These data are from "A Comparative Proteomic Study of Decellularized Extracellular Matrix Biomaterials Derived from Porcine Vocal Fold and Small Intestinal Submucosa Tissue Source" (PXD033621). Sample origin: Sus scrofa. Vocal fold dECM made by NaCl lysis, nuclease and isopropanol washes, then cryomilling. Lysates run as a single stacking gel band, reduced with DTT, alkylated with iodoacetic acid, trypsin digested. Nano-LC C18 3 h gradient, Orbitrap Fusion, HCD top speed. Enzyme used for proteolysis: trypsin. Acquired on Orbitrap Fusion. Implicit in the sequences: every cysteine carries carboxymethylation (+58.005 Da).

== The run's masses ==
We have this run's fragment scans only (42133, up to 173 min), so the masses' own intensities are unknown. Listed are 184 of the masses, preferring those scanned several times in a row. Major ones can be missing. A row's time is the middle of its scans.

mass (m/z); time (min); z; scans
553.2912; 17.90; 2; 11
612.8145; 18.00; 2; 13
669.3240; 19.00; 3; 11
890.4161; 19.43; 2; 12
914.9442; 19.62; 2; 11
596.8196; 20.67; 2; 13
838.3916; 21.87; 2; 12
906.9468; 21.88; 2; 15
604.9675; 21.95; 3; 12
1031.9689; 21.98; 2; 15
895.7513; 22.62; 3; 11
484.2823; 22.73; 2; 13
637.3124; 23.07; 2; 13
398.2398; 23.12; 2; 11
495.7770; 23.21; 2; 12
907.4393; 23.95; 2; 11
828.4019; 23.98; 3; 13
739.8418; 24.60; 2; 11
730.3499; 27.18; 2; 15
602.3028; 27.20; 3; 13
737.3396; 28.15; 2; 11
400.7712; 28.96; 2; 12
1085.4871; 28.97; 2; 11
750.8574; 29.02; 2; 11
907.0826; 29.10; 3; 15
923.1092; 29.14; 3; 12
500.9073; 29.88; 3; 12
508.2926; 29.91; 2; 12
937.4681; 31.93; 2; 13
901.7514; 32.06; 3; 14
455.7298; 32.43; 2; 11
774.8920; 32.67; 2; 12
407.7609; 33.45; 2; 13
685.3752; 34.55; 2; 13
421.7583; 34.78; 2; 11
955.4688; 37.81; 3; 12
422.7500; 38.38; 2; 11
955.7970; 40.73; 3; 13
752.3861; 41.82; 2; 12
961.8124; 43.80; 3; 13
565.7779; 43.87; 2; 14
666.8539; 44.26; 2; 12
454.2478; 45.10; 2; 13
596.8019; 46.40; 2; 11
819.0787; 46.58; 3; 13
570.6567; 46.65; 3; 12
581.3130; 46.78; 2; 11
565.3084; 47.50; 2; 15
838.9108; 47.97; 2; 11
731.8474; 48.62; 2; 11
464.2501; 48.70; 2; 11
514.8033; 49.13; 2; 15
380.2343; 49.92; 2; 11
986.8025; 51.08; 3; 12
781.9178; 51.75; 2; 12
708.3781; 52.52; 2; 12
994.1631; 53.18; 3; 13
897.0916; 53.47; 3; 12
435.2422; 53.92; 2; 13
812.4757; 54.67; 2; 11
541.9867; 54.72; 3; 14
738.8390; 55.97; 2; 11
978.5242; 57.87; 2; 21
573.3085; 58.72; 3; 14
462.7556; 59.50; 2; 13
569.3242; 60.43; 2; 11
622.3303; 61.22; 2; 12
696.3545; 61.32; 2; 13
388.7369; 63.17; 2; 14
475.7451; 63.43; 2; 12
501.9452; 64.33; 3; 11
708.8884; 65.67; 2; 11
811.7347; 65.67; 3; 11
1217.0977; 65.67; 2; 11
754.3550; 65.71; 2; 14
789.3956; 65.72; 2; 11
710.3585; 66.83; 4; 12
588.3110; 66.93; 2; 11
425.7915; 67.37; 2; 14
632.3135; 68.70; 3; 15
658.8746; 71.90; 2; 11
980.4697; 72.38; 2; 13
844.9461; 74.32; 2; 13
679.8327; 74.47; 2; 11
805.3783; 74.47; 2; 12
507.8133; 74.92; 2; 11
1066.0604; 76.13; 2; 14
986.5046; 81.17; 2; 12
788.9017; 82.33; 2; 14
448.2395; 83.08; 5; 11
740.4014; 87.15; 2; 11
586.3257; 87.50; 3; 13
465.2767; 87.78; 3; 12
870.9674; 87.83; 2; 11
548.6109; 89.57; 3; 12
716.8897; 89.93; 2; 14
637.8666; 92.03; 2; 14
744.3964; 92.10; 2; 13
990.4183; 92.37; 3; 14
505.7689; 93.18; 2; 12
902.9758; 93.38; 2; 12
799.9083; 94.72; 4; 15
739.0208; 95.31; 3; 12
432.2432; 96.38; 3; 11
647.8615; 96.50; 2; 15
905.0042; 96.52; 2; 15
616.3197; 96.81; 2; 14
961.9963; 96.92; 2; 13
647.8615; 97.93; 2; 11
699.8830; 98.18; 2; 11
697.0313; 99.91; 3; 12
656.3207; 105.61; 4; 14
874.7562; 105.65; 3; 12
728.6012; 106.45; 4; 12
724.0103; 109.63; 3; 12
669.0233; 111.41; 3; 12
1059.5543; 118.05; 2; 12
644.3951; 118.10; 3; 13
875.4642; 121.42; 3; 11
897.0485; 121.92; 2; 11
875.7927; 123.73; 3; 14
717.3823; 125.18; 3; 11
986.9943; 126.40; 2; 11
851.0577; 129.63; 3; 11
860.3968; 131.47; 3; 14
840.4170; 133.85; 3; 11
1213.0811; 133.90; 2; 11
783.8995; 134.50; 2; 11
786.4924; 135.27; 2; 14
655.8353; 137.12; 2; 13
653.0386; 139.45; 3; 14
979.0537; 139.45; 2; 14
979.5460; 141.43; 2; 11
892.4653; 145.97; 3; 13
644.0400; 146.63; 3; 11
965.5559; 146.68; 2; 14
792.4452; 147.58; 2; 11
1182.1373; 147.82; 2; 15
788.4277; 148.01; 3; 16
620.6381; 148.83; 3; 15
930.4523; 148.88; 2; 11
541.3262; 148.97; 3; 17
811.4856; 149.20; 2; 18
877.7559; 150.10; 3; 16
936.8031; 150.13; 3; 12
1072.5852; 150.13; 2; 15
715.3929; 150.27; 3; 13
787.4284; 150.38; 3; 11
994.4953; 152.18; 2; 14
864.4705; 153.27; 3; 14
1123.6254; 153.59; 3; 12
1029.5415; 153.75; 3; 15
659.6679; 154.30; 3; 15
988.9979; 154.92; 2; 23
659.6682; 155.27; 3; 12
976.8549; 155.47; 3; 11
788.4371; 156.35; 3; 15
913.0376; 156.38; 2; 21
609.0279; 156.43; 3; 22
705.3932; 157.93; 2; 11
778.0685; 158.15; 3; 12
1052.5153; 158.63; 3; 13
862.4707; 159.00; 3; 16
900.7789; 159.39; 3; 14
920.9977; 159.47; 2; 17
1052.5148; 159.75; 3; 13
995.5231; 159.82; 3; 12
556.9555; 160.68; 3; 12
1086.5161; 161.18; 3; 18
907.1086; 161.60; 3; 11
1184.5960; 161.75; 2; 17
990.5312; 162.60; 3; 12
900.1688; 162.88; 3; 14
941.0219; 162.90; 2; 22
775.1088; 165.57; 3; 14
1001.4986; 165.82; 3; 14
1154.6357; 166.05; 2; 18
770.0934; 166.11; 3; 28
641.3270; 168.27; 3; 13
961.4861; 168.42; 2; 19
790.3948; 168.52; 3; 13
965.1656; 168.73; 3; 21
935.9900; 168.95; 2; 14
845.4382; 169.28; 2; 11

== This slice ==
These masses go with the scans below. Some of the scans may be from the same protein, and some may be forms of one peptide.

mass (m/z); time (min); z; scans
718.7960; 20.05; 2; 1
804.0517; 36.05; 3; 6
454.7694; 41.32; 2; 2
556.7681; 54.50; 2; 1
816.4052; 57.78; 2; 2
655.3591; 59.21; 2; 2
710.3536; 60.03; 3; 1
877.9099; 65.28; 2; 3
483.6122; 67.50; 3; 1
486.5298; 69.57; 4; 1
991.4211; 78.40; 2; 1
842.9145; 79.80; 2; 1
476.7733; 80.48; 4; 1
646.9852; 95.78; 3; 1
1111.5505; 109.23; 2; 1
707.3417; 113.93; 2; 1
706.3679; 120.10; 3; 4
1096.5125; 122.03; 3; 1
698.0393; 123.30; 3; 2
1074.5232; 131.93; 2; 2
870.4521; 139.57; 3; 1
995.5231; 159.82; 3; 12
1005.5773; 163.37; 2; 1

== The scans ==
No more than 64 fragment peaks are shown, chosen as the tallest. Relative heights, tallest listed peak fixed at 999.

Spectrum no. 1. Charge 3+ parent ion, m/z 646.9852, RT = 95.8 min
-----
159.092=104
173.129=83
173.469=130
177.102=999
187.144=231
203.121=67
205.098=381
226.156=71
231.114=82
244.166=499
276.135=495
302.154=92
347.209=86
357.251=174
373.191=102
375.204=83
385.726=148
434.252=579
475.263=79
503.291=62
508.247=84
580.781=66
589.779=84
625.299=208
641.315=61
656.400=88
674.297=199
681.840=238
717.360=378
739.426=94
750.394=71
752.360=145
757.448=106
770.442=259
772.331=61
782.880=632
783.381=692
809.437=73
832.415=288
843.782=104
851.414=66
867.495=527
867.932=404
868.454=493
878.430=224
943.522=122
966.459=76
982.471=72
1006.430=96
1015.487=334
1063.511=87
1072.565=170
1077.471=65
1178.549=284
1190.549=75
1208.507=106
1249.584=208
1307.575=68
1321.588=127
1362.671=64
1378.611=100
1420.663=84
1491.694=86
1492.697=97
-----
Plausible peptides: {"GFAVMALAYHNYEDLPK": 0.99}
Explained peaks:
177.102: a2
783.381: y13++ iso1
782.880: y13++
244.166: y2
276.135: b3
867.932: y15++
205.098: b2
717.360: y12++
1015.487: y8
832.415: y14++
1178.549: y9
681.840: y11++
878.430: y7
625.299: y10++
1249.584: y10
357.251: y3
373.191: internal AVMA
302.154: internal AVM
347.209: a4
589.779: y9++
508.247: y8++
375.204: b4
226.156: y2-H2O
1362.671: y11
641.315: parent-NH3+++

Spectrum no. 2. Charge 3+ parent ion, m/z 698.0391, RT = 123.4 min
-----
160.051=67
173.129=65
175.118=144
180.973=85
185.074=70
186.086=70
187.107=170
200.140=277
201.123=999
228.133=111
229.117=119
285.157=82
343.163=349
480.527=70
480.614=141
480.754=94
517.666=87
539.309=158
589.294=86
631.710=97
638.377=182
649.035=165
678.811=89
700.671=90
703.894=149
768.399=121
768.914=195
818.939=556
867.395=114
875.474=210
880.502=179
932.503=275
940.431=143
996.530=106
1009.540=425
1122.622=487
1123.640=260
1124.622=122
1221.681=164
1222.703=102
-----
Plausible peptides: {"DINITEGQVLEEIVQHVR": 0.99}
Explained peaks:
201.123: a2
818.939: y14++
1122.622: y9
1009.540: y8
343.163: b3
200.140: internal IN-CO
932.503: y16++
875.474: y15++
638.377: y5
880.502: y7
1221.681: y10
539.309: y4
703.894: y12++
175.118: y1
768.399: y13++
229.117: b2
228.133: internal IN
285.157: internal GQV
186.086: internal GQ

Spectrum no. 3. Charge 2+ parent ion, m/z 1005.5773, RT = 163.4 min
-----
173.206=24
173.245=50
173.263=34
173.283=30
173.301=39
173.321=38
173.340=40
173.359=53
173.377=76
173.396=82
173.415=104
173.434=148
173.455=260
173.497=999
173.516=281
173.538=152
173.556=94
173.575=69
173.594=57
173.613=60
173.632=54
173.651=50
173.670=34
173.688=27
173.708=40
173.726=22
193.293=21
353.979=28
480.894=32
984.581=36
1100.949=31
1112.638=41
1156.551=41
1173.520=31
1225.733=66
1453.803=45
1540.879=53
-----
Plausible peptides: {"GIVSLSDILQALVLTGGEKP": 0.90}
Explained peaks:
1225.733: y12
1540.879: y15
1453.803: y14
1112.638: y11
984.581: y10

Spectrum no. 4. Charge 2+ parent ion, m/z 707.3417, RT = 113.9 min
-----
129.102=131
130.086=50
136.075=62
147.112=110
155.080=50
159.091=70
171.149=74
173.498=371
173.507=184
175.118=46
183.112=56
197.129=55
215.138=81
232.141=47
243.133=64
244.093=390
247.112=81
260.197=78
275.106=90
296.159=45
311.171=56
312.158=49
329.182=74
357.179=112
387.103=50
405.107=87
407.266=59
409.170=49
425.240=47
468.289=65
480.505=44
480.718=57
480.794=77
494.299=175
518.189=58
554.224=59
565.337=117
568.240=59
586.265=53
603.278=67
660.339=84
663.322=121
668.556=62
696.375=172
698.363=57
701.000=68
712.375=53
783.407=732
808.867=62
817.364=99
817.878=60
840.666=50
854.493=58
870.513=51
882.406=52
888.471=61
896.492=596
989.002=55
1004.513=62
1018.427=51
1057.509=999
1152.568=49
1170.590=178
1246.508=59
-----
Plausible peptides: {"GGELCLSMASFLK": 0.99}
Explained peaks:
1057.509: y9
783.407: y7
896.492: y8
244.093: b3
1170.590: y10
494.299: y4
696.375: y6
129.102: y1-H2O
565.337: y5
357.179: b4
147.112: y1
275.106: internal LC
215.138: internal EL-CO
247.112: internal LC-CO
260.197: y2
329.182: a4
243.133: internal EL
407.266: y3
518.189: b5
130.086: y1-NH3
1152.568: y10-H2O

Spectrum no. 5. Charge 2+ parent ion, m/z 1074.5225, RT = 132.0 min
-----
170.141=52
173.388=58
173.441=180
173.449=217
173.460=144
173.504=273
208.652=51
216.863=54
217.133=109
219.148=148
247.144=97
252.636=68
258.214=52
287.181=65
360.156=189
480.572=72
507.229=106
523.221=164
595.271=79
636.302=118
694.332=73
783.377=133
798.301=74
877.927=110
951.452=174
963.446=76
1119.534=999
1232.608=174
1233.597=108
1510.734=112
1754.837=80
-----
Plausible peptides: {"FVFPFDYLPAEQVCTVSK": 0.90}
Explained peaks:
1119.534: y10
360.156: internal PFD
1232.608: y11
951.452: y8
523.221: internal PFDY
219.148: a2
636.302: internal PFDYL
1510.734: y13
877.927: y15++
247.144: b2
1754.837: y15
595.271: y5
694.332: y6

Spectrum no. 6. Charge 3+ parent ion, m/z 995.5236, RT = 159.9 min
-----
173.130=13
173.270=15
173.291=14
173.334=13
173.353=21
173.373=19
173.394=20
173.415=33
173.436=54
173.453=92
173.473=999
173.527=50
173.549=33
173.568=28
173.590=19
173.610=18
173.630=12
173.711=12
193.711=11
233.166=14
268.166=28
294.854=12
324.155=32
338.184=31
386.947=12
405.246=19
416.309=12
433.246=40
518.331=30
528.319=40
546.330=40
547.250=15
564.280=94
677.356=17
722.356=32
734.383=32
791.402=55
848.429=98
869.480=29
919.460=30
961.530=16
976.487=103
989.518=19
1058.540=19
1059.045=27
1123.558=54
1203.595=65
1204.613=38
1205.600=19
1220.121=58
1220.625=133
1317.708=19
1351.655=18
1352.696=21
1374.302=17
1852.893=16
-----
Plausible peptides: {"ATLFLPPEPGPFPGIVDLFGAGGGLPEYR": 0.90}
Explained peaks:
1220.625: y24++ iso1
976.487: y10
848.429: y8
564.280: y4
1220.121: y24++
791.402: y7
1123.558: y11
433.246: b4
528.319: b5-H2O
546.330: b5
324.155: internal PPE
734.383: y6
338.184: y2
518.331: a5
919.460: y9
869.480: b8
268.166: b3-H2O
1059.045: y21++ iso1
1058.540: y21++
989.518: parent-H2O+++
1351.655: y13
677.356: y5
547.250: y4-NH3

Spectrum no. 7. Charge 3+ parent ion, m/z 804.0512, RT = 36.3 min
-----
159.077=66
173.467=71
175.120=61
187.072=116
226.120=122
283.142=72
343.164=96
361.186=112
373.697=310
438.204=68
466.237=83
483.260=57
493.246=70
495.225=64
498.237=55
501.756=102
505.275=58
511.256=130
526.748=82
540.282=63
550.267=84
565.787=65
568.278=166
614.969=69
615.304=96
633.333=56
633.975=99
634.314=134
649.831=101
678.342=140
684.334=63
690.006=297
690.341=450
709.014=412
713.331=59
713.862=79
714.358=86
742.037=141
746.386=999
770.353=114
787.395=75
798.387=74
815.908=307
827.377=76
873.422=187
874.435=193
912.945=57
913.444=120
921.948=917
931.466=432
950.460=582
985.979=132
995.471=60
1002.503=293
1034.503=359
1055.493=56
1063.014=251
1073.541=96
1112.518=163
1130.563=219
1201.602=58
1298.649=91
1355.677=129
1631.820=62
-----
Plausible peptides: no reliable match

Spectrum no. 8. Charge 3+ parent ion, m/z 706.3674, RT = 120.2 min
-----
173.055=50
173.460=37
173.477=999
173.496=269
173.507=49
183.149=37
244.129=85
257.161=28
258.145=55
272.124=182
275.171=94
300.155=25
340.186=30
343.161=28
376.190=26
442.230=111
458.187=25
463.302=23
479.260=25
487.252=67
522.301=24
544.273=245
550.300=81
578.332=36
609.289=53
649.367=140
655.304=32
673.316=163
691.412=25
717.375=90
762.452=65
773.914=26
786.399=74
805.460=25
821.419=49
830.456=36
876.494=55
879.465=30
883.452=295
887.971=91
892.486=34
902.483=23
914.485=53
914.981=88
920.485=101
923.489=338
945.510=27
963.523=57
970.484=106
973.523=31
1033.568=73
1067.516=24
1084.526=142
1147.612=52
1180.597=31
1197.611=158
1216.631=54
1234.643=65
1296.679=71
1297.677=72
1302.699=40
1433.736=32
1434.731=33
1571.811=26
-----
Plausible peptides: {"DGVADILHVLNSPLEGPDQK": 0.99}
Explained peaks:
923.489: y17++
883.452: y8
544.273: y5
272.124: b3
673.316: y6
1197.611: y11
1084.526: y10
442.230: y8++
970.484: y9
920.485: b9
275.171: y2
887.971: y16++
717.375: y13++
914.981: y17-NH3++
244.129: y4++
786.399: y7
1033.568: b10
1297.677: y12 iso1
1296.679: y12
487.252: y4
1234.643: b12
258.145: y2-NH3
1216.631: b12-H2O
609.289: internal PLEGPD
914.485: y17-H2O++
1147.612: b11
173.055: b2
821.419: b8
830.456: y15++
892.486: a9
1434.731: y13 iso1
655.304: y6-H2O
1433.736: y13
879.465: y16-NH3++
340.186: internal PLE
257.161: y2-H2O
343.161: b4
773.914: y14++
458.187: b5
479.260: internal DILH
300.155: internal ADI
463.302: internal ILHV

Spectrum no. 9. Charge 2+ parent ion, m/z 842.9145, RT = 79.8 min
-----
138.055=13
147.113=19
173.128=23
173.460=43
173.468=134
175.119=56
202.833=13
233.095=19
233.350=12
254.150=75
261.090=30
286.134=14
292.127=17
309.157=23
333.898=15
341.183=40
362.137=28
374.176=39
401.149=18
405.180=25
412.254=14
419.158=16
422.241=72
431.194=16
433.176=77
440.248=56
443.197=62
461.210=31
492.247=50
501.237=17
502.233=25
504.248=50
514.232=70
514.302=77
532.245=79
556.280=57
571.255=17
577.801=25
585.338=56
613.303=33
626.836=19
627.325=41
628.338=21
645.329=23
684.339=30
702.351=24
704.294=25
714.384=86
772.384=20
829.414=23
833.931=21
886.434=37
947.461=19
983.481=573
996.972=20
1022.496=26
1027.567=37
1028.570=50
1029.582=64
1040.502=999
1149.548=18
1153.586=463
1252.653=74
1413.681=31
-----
Plausible peptides: {"ASLCVLGPGDEAPLER": 0.99}
Explained peaks:
1040.502: y10
983.481: y9
1153.586: y11
714.384: y6
532.245: b5
514.302: y4
433.176: b4
254.150: b3-H2O
1252.653: y12
514.232: b5-H2O
175.119: y1
585.338: y5
504.248: a5
492.247: y9++
627.325: b6-H2O
374.176: internal LCV
886.434: y8
1413.681: y13
461.210: internal SLCV
684.339: b7-H2O
261.090: internal CV
362.137: internal SLC
1022.496: y10-H2O
405.180: a4
702.351: b7
645.329: b6
829.414: y7
626.836: y12++
233.095: internal CV-CO
431.194: internal CVLG

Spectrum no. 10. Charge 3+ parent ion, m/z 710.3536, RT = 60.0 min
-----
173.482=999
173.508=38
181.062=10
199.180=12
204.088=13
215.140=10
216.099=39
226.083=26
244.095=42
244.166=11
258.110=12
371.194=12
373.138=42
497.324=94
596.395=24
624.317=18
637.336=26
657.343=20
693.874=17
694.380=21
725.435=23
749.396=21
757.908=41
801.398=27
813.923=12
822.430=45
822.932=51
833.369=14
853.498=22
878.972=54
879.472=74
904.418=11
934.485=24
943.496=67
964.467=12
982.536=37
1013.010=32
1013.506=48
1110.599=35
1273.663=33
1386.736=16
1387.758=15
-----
Plausible peptides: {"NEELEQLYQEQEVPRPK": 0.99}
Explained peaks:
497.324: y4
879.472: y14++ iso1
943.496: y15++
878.972: y14++
822.932: y13++ iso1
822.430: y13++
373.138: b3
244.095: b2
757.908: y12++
216.099: a2
982.536: y8
1110.599: y9
1273.663: y10
637.336: y10++
226.083: b2-H2O
596.395: y5
934.485: y15-H2O++
725.435: y6
853.498: y7
749.396: y12-NH3++
694.380: y11++ iso1
693.874: y11++
1386.736: y11
813.923: y13-NH3++
371.194: internal LEQ
244.166: y2

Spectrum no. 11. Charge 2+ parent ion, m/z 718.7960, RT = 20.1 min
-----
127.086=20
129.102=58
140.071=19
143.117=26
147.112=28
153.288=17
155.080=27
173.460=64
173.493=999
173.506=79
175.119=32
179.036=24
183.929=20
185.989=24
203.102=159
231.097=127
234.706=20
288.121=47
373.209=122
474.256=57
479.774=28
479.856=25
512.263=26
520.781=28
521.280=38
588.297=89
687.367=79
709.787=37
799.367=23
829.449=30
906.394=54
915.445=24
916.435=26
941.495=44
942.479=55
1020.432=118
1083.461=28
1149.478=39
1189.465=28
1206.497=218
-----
Plausible peptides: {"TDAEDNCLTDPGK": 0.90}
Explained peaks:
1020.432: y9
129.102: y1-H2O
288.121: b3
1149.478: y10
709.787: parent-H2O++
147.112: y1

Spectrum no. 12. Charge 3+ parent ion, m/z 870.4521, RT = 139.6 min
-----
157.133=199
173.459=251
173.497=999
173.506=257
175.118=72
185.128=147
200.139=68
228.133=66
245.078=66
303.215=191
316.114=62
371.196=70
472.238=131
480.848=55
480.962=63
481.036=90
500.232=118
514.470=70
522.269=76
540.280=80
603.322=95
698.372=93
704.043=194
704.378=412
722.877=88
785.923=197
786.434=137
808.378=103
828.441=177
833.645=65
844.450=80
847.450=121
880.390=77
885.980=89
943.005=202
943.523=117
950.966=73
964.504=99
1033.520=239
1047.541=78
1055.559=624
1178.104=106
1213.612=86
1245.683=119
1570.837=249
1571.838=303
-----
Plausible peptides: {"ALADEPQNSLPDIVIWMLQGDKR": 0.99}
Explained peaks:
1055.559: y18++
1571.838: y13 iso1
1570.837: y13
1033.520: y8
943.005: y16++
157.133: a2
785.923: y13++
303.215: y2
185.128: b2
472.238: a5
847.450: y7
1245.683: y10
500.232: b5
603.322: y5
885.980: y15++
540.280: internal PQNSL
175.118: y1
371.196: b4
316.114: internal ADE

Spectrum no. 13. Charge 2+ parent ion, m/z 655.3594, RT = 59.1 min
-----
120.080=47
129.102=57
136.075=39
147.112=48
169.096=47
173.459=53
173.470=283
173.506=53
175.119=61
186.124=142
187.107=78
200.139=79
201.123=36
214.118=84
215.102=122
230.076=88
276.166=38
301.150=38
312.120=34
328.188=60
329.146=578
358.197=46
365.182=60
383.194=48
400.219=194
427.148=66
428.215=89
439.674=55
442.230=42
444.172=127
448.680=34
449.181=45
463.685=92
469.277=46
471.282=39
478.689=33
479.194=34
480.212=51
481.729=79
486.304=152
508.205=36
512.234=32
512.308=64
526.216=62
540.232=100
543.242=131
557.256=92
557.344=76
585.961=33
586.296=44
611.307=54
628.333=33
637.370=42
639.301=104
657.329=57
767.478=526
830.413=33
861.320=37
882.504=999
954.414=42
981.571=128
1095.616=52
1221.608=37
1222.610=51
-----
Plausible peptides: {"VN[+0.9840]NVDLPAPITR": 0.95}
Explained peaks:
882.504: y8
329.146: b3
767.478: y7
400.219: a4
486.304: y4
186.124: internal NV-CO
543.242: b5
981.571: y9
444.172: internal N[+0.9840]NVD
215.102: b2
639.301: b6-NH3
428.215: b4
230.076: internal N[+0.9840]N
214.118: internal NV
187.107: a2
557.344: y5
526.216: b5-NH3
175.119: y1
328.188: internal VDL
1095.616: y10
169.096: internal PA
469.277: y4-NH3
442.230: internal NVDL
637.370: y6-NH3
301.150: a3
276.166: y2
312.120: b3-NH3

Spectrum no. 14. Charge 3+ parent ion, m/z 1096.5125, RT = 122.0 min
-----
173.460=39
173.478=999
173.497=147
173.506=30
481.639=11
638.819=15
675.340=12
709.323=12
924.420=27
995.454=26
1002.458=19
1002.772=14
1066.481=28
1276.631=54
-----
Plausible peptides: {"GSLFQAASLQDCFLQQSEPLAATNTGDFNR": 0.60}
Explained peaks:
1276.631: y12
1066.481: y10
924.420: y8
995.454: y9
638.819: y12++
709.323: y6
675.340: b7

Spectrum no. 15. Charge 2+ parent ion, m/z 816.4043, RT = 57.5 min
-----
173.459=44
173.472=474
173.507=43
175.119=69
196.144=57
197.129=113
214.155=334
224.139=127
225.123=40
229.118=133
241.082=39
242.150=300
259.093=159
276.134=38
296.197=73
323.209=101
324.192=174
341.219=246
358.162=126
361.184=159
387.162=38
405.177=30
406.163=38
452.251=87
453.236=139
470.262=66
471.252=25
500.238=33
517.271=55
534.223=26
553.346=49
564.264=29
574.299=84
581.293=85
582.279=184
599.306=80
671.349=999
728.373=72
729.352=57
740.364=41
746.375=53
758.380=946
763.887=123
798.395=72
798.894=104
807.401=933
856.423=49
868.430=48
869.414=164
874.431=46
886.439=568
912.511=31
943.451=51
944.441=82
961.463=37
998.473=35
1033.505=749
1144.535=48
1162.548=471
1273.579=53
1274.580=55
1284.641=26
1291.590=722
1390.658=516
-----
Plausible peptides: {"QLVEEFQSPGGVGER": 0.99}
Explained peaks:
671.349: y7
758.380: y8
807.401: parent-H2O++
1033.505: y10
1291.590: y12
886.439: y9
1390.658: y13
1162.548: y11
214.155: a2
242.150: b2
341.219: b3
582.279: b5-NH3
324.192: b3-NH3
869.414: y9-NH3
361.184: y3
259.093: internal EE
453.236: b4-NH3
229.118: internal VE
224.139: b2-H2O
358.162: internal VEE
323.209: b3-H2O
452.251: b4-H2O
581.293: b5-H2O
574.299: y6
944.441: b8-NH3
599.306: b5
175.119: y1
470.262: b4
729.352: b6-NH3
517.271: y5
1274.580: y12-H2O iso1
1273.579: y12-H2O
746.375: b6
943.451: b8-H2O
856.423: b7-H2O
1144.535: y11-H2O
868.430: y9-H2O
874.431: b7
740.364: y8-H2O
225.123: b2-NH3
241.082: internal EE-H2O
406.163: internal EEF
276.134: internal FQ
961.463: b8
405.177: internal EFQ
534.223: internal EEFQ

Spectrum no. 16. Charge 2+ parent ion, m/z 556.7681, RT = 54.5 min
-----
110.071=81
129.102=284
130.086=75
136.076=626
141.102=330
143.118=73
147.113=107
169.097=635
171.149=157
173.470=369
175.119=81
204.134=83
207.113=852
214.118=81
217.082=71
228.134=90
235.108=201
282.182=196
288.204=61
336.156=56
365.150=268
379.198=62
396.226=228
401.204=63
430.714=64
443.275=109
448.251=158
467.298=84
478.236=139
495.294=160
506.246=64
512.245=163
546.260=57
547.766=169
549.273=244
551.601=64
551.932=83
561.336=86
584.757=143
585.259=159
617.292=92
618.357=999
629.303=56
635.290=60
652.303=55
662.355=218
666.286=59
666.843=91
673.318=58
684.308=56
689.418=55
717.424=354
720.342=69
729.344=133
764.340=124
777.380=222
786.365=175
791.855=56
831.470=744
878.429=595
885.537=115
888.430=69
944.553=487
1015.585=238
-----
Plausible peptides: {"AYTDLAICGK": 0.99}
Explained peaks:
207.113: a2
136.076: Y immonium
878.429: y8
129.102: y1-H2O
365.150: y3
549.273: y5
777.380: y7
662.355: y6
235.108: b2
547.766: parent-H2O++
512.245: y9-H2O++
478.236: y4
147.113: y1
617.292: b6-H2O
204.134: y2
130.086: y1-NH3
430.714: y8-H2O++
401.204: internal TDLA
546.260: b5-H2O
336.156: b3

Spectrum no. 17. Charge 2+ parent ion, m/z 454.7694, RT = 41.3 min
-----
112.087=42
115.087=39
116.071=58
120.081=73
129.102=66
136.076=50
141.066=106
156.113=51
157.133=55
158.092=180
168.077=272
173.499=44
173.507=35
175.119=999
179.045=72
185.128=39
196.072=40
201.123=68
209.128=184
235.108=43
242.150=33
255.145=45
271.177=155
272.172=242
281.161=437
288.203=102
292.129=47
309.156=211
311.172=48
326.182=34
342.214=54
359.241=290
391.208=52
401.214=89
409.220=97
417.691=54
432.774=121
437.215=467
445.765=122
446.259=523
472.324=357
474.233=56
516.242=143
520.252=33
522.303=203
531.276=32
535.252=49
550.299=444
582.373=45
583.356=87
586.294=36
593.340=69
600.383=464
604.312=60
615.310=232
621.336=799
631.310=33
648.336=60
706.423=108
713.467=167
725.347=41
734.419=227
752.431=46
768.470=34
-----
Plausible peptides: unassigned

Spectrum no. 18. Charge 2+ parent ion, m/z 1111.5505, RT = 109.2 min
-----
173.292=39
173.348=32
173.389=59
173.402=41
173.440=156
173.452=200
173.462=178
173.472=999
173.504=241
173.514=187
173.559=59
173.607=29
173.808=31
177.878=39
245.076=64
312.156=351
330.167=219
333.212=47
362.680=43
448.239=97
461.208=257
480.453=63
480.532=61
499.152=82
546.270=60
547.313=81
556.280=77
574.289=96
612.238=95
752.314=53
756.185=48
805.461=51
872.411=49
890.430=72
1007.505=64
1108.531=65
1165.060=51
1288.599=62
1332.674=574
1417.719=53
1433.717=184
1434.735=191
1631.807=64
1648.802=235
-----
Plausible peptides: {"DTLMISQTPEVTCVVVDVSK": 0.90}
Explained peaks:
1332.674: y12
312.156: b3-H2O
461.208: b4
1648.802: y15
330.167: b3
1433.717: y13
448.239: y4
574.289: b5
547.313: y5
556.280: b5-H2O
890.430: b8
1007.505: y9
1631.807: y15-NH3
872.411: b8-H2O
333.212: y3

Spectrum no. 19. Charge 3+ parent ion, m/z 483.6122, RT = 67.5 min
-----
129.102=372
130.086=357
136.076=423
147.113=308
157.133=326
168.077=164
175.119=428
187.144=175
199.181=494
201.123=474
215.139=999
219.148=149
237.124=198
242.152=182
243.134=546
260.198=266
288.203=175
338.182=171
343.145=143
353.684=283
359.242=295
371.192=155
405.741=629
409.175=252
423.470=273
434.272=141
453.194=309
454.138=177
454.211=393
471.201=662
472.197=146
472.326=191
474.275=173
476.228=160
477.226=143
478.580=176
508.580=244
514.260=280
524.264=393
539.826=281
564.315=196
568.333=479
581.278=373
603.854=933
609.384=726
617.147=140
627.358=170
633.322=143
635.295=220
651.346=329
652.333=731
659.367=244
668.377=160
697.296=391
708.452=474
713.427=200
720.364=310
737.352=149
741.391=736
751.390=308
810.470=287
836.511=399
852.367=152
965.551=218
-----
Plausible peptides: {"LEAGLEQVHLALR": 0.99}
Explained peaks:
215.139: a2
603.854: y11++
741.391: b7
609.384: y5
243.134: b2
568.333: y10++
708.452: y6
175.119: y1
836.511: y7
359.242: y3
539.826: y9++
659.367: y12-H2O++
965.551: y8
472.326: y4
242.152: internal AGL
288.203: y2
474.275: y8-H2O++
668.377: y12++
371.192: b4

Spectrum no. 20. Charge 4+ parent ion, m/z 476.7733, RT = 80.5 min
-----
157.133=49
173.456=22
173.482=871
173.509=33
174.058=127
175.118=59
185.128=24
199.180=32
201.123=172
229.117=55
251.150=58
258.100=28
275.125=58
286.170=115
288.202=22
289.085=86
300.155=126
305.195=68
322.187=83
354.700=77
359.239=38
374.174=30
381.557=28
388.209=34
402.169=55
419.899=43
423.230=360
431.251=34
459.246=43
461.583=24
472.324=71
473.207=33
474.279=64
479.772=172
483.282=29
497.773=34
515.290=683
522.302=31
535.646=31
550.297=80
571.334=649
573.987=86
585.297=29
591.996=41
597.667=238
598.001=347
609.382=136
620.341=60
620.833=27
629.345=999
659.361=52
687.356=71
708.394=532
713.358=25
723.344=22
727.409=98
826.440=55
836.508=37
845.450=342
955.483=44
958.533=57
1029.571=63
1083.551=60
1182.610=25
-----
Relative to scan 19, the neutral mass is about 455.25 Da heavier. Recurring here: scan 19's y1, y2, y3, y4, y5 and y7. Moved by the same mass: scan 19's b4 to 826.440 (b8 here).
Plausible peptides: {"IADRLEAGLEQVHLALR": 0.90}
Explained peaks:
598.001: y16+++ iso1
597.667: y16+++
609.382: y5
300.155: b3
573.987: y15+++
472.324: y4
305.195: y5++
175.118: y1
826.440: b8
659.361: y12-H2O++
157.133: a2
359.239: y3
836.508: y7
535.646: y14+++
483.282: y8++
185.128: b2
288.202: y2

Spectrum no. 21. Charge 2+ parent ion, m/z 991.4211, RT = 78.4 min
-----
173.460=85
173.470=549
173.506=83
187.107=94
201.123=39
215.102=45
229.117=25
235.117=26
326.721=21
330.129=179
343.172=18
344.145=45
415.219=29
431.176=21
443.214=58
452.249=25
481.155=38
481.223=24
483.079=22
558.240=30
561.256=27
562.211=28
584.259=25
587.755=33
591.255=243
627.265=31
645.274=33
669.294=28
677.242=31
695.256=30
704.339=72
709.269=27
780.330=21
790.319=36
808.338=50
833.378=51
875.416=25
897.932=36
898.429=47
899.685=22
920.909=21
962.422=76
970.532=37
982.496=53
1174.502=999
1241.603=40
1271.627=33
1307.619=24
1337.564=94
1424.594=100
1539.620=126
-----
Plausible peptides: {"DVDIDSYPDEELPCSAR": 0.99}
Explained peaks:
1174.502: y10
591.255: y5
330.129: b3
1539.620: y13
1424.594: y12
187.107: a2
1337.564: y11
962.422: y8
704.339: y6
443.214: b4
833.378: y7
808.338: b7
344.145: internal DID
215.102: b2
201.123: internal DI-CO
790.319: b7-H2O
645.274: b6
587.755: y10++
627.265: b6-H2O
558.240: b5
415.219: a4
669.294: y11++
584.259: internal PDEEL
229.117: internal DI
431.176: internal DIDS

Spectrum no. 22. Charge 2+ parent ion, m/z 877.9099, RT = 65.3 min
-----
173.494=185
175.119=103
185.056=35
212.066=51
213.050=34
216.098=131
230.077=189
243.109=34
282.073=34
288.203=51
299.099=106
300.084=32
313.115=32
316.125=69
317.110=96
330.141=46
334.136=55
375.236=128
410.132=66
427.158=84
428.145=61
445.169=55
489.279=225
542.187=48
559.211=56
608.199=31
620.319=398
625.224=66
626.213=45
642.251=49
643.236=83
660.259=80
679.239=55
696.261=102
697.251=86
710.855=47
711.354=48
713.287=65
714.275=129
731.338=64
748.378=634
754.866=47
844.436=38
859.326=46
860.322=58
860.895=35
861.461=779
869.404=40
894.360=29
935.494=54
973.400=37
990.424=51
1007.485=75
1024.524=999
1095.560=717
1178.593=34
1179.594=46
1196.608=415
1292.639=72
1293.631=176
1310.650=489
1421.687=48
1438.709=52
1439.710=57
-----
Plausible peptides: {"DNSQNTAYLQMNSLR": 0.99}
Explained peaks:
1024.524: y8
861.461: y7
1095.560: y9
748.378: y6
1310.650: y11
1196.608: y10
620.319: y5
489.279: y4
230.077: b2
1293.631: y11-NH3
216.098: internal SQ
714.275: b7-NH3
375.236: y3
299.099: b3-H2O
175.119: y1
317.110: b3
427.158: b4-H2O
643.236: b6-NH3
660.259: b6
1292.639: y11-H2O
713.287: b7-H2O
428.145: b4-NH3
1439.710: y12 iso1
559.211: b5
445.169: b4
1438.709: y12
212.066: b2-H2O
288.203: y2
990.424: b9-NH3
642.251: b6-H2O
711.354: y12-H2O++ iso1
1421.687: y12-NH3
542.187: b5-NH3
710.855: y12-H2O++
754.866: y13-NH3++
330.141: internal NSQ
1179.594: y10-H2O iso1
869.404: parent-NH3++
844.436: y7-NH3
1178.593: y10-H2O
243.109: internal QN
213.050: b2-NH3
300.084: b3-NH3
894.360: b8

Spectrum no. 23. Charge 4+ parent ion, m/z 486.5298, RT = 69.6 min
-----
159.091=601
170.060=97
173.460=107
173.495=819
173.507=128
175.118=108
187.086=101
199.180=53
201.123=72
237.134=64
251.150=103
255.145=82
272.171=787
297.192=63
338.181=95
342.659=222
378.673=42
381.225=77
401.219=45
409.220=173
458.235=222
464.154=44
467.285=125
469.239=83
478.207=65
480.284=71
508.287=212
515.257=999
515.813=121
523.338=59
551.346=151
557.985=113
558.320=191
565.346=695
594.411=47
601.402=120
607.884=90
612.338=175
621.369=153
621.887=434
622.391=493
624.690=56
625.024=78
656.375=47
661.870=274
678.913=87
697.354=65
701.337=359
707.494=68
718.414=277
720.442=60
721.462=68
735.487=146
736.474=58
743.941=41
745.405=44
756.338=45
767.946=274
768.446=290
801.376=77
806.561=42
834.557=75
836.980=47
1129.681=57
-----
Plausible peptides: {"ASLHVLVGRPVIWGGEPR": 0.99}
Explained peaks:
515.257: y5
272.171: y2
565.346: b11++
159.091: W immonium
622.391: b12++ iso1
621.887: b12++
701.337: y6
768.446: y14++ iso1
718.414: y13++
661.870: y12++
767.946: y14++
342.659: y6-NH3++
458.235: y4
508.287: b5
558.320: b16+++ iso1
612.338: y11++
409.220: b4
621.369: b6
467.285: b9++
515.813: b10++
557.985: b16+++
175.118: y1
251.150: internal LH
338.181: internal SLH
255.145: y2-NH3
625.024: y17+++ iso1
381.225: a4
201.123: internal SL
237.134: internal HV
720.442: b7
1129.681: b11
624.690: y17+++
401.219: y3

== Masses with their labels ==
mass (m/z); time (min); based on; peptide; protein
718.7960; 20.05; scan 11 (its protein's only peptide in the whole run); TDAEDNCLTDPGK; Polypeptide N-acetylgalactosaminyltransferase (A0A8D0YJN6) (rests on one peptide)
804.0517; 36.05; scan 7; unknown; -
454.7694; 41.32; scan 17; unknown; -
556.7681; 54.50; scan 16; AYTDLAICGK; Carnitine O-acetyltransferase (A0A8D1T810)
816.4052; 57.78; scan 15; QLVEEFQSPGGVGER; Carnitine O-acetyltransferase (A0A8D1T810)
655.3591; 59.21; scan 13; VN[+0.9840]NVDLPAPITR; IGHG
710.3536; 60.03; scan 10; NEELEQLYQEQEVPRPK; PNPO
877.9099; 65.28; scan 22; DNSQNTAYLQMNSLR; IGHG
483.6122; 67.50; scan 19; LEAGLEQVHLALR; Dysferlin (A0A8D0WS70)
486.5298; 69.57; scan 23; ASLHVLVGRPVIWGGEPR; ACOT2 thioesterase (A0A8D0Z4Y6)
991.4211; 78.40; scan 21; DVDIDSYPDEELPCSAR; THBS4
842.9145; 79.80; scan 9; ASLCVLGPGDEAPLER; Dysferlin (A0A8D0WS70)
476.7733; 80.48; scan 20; IADRLEAGLEQVHLALR; Dysferlin (A0A8D0WS70)
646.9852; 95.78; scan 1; GFAVMALAYHNYEDLPK; ACOT2 thioesterase (A0A8D0Z4Y6)
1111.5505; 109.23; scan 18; DTLMISQTPEVTCVVVDVSK; IGHG
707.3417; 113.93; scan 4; GGELCLSMASFLK; ACOT2 thioesterase (A0A8D0Z4Y6)
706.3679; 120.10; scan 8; DGVADILHVLNSPLEGPDQK; ACOT2 thioesterase (A0A8D0Z4Y6)
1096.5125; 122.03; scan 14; GSLFQAASLQDCFLQQSEPLAATNTGDFNR (uncertain); THBS4, if the peptide is right
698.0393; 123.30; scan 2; DINITEGQVLEEIVQHVR; Acyl-CoA synthetase short-chain family member 3, mitochondrial (A0A480TKZ3)
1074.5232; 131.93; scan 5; FVFPFDYLPAEQVCTVSK; Dysferlin (A0A8D0WS70)
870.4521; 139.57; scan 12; ALADEPQNSLPDIVIWMLQGDKR; Dysferlin (A0A8D0WS70)
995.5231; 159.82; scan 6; ATLFLPPEPGPFPGIVDLFGAGGGLPEYR; ACOT2 thioesterase (A0A8D0Z4Y6)
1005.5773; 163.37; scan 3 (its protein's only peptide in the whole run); GIVSLSDILQALVLTGGEKP; PRKAG1 (rests on one peptide)

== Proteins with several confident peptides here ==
- Scans 1, 4, 6, 8 and 23: 5 peptides of ACOT2 thioesterase (A0A8D0Z4Y6). These scans cover residues 211-239, 247-263, 299-311, 352-371 and 437-454 of its 486 residues.
- Scans 5, 9, 12, 19 and 20: 5 peptides of Dysferlin (A0A8D0WS70). These scans cover residues 373-388, 715-731, 815-837 and 1926-1943 of its 2123 residues.
- Scans 13, 18 and 22: 3 peptides of IgG heavy chain (IGHG, L8B0U3). These scans cover residues 92-106, 269-288 and 343-354 of its 469 residues.
- Scans 15 and 16: 2 peptides of Carnitine O-acetyltransferase (A0A8D1T810). These scans cover residues 68-82 and 505-514 of its 626 residues.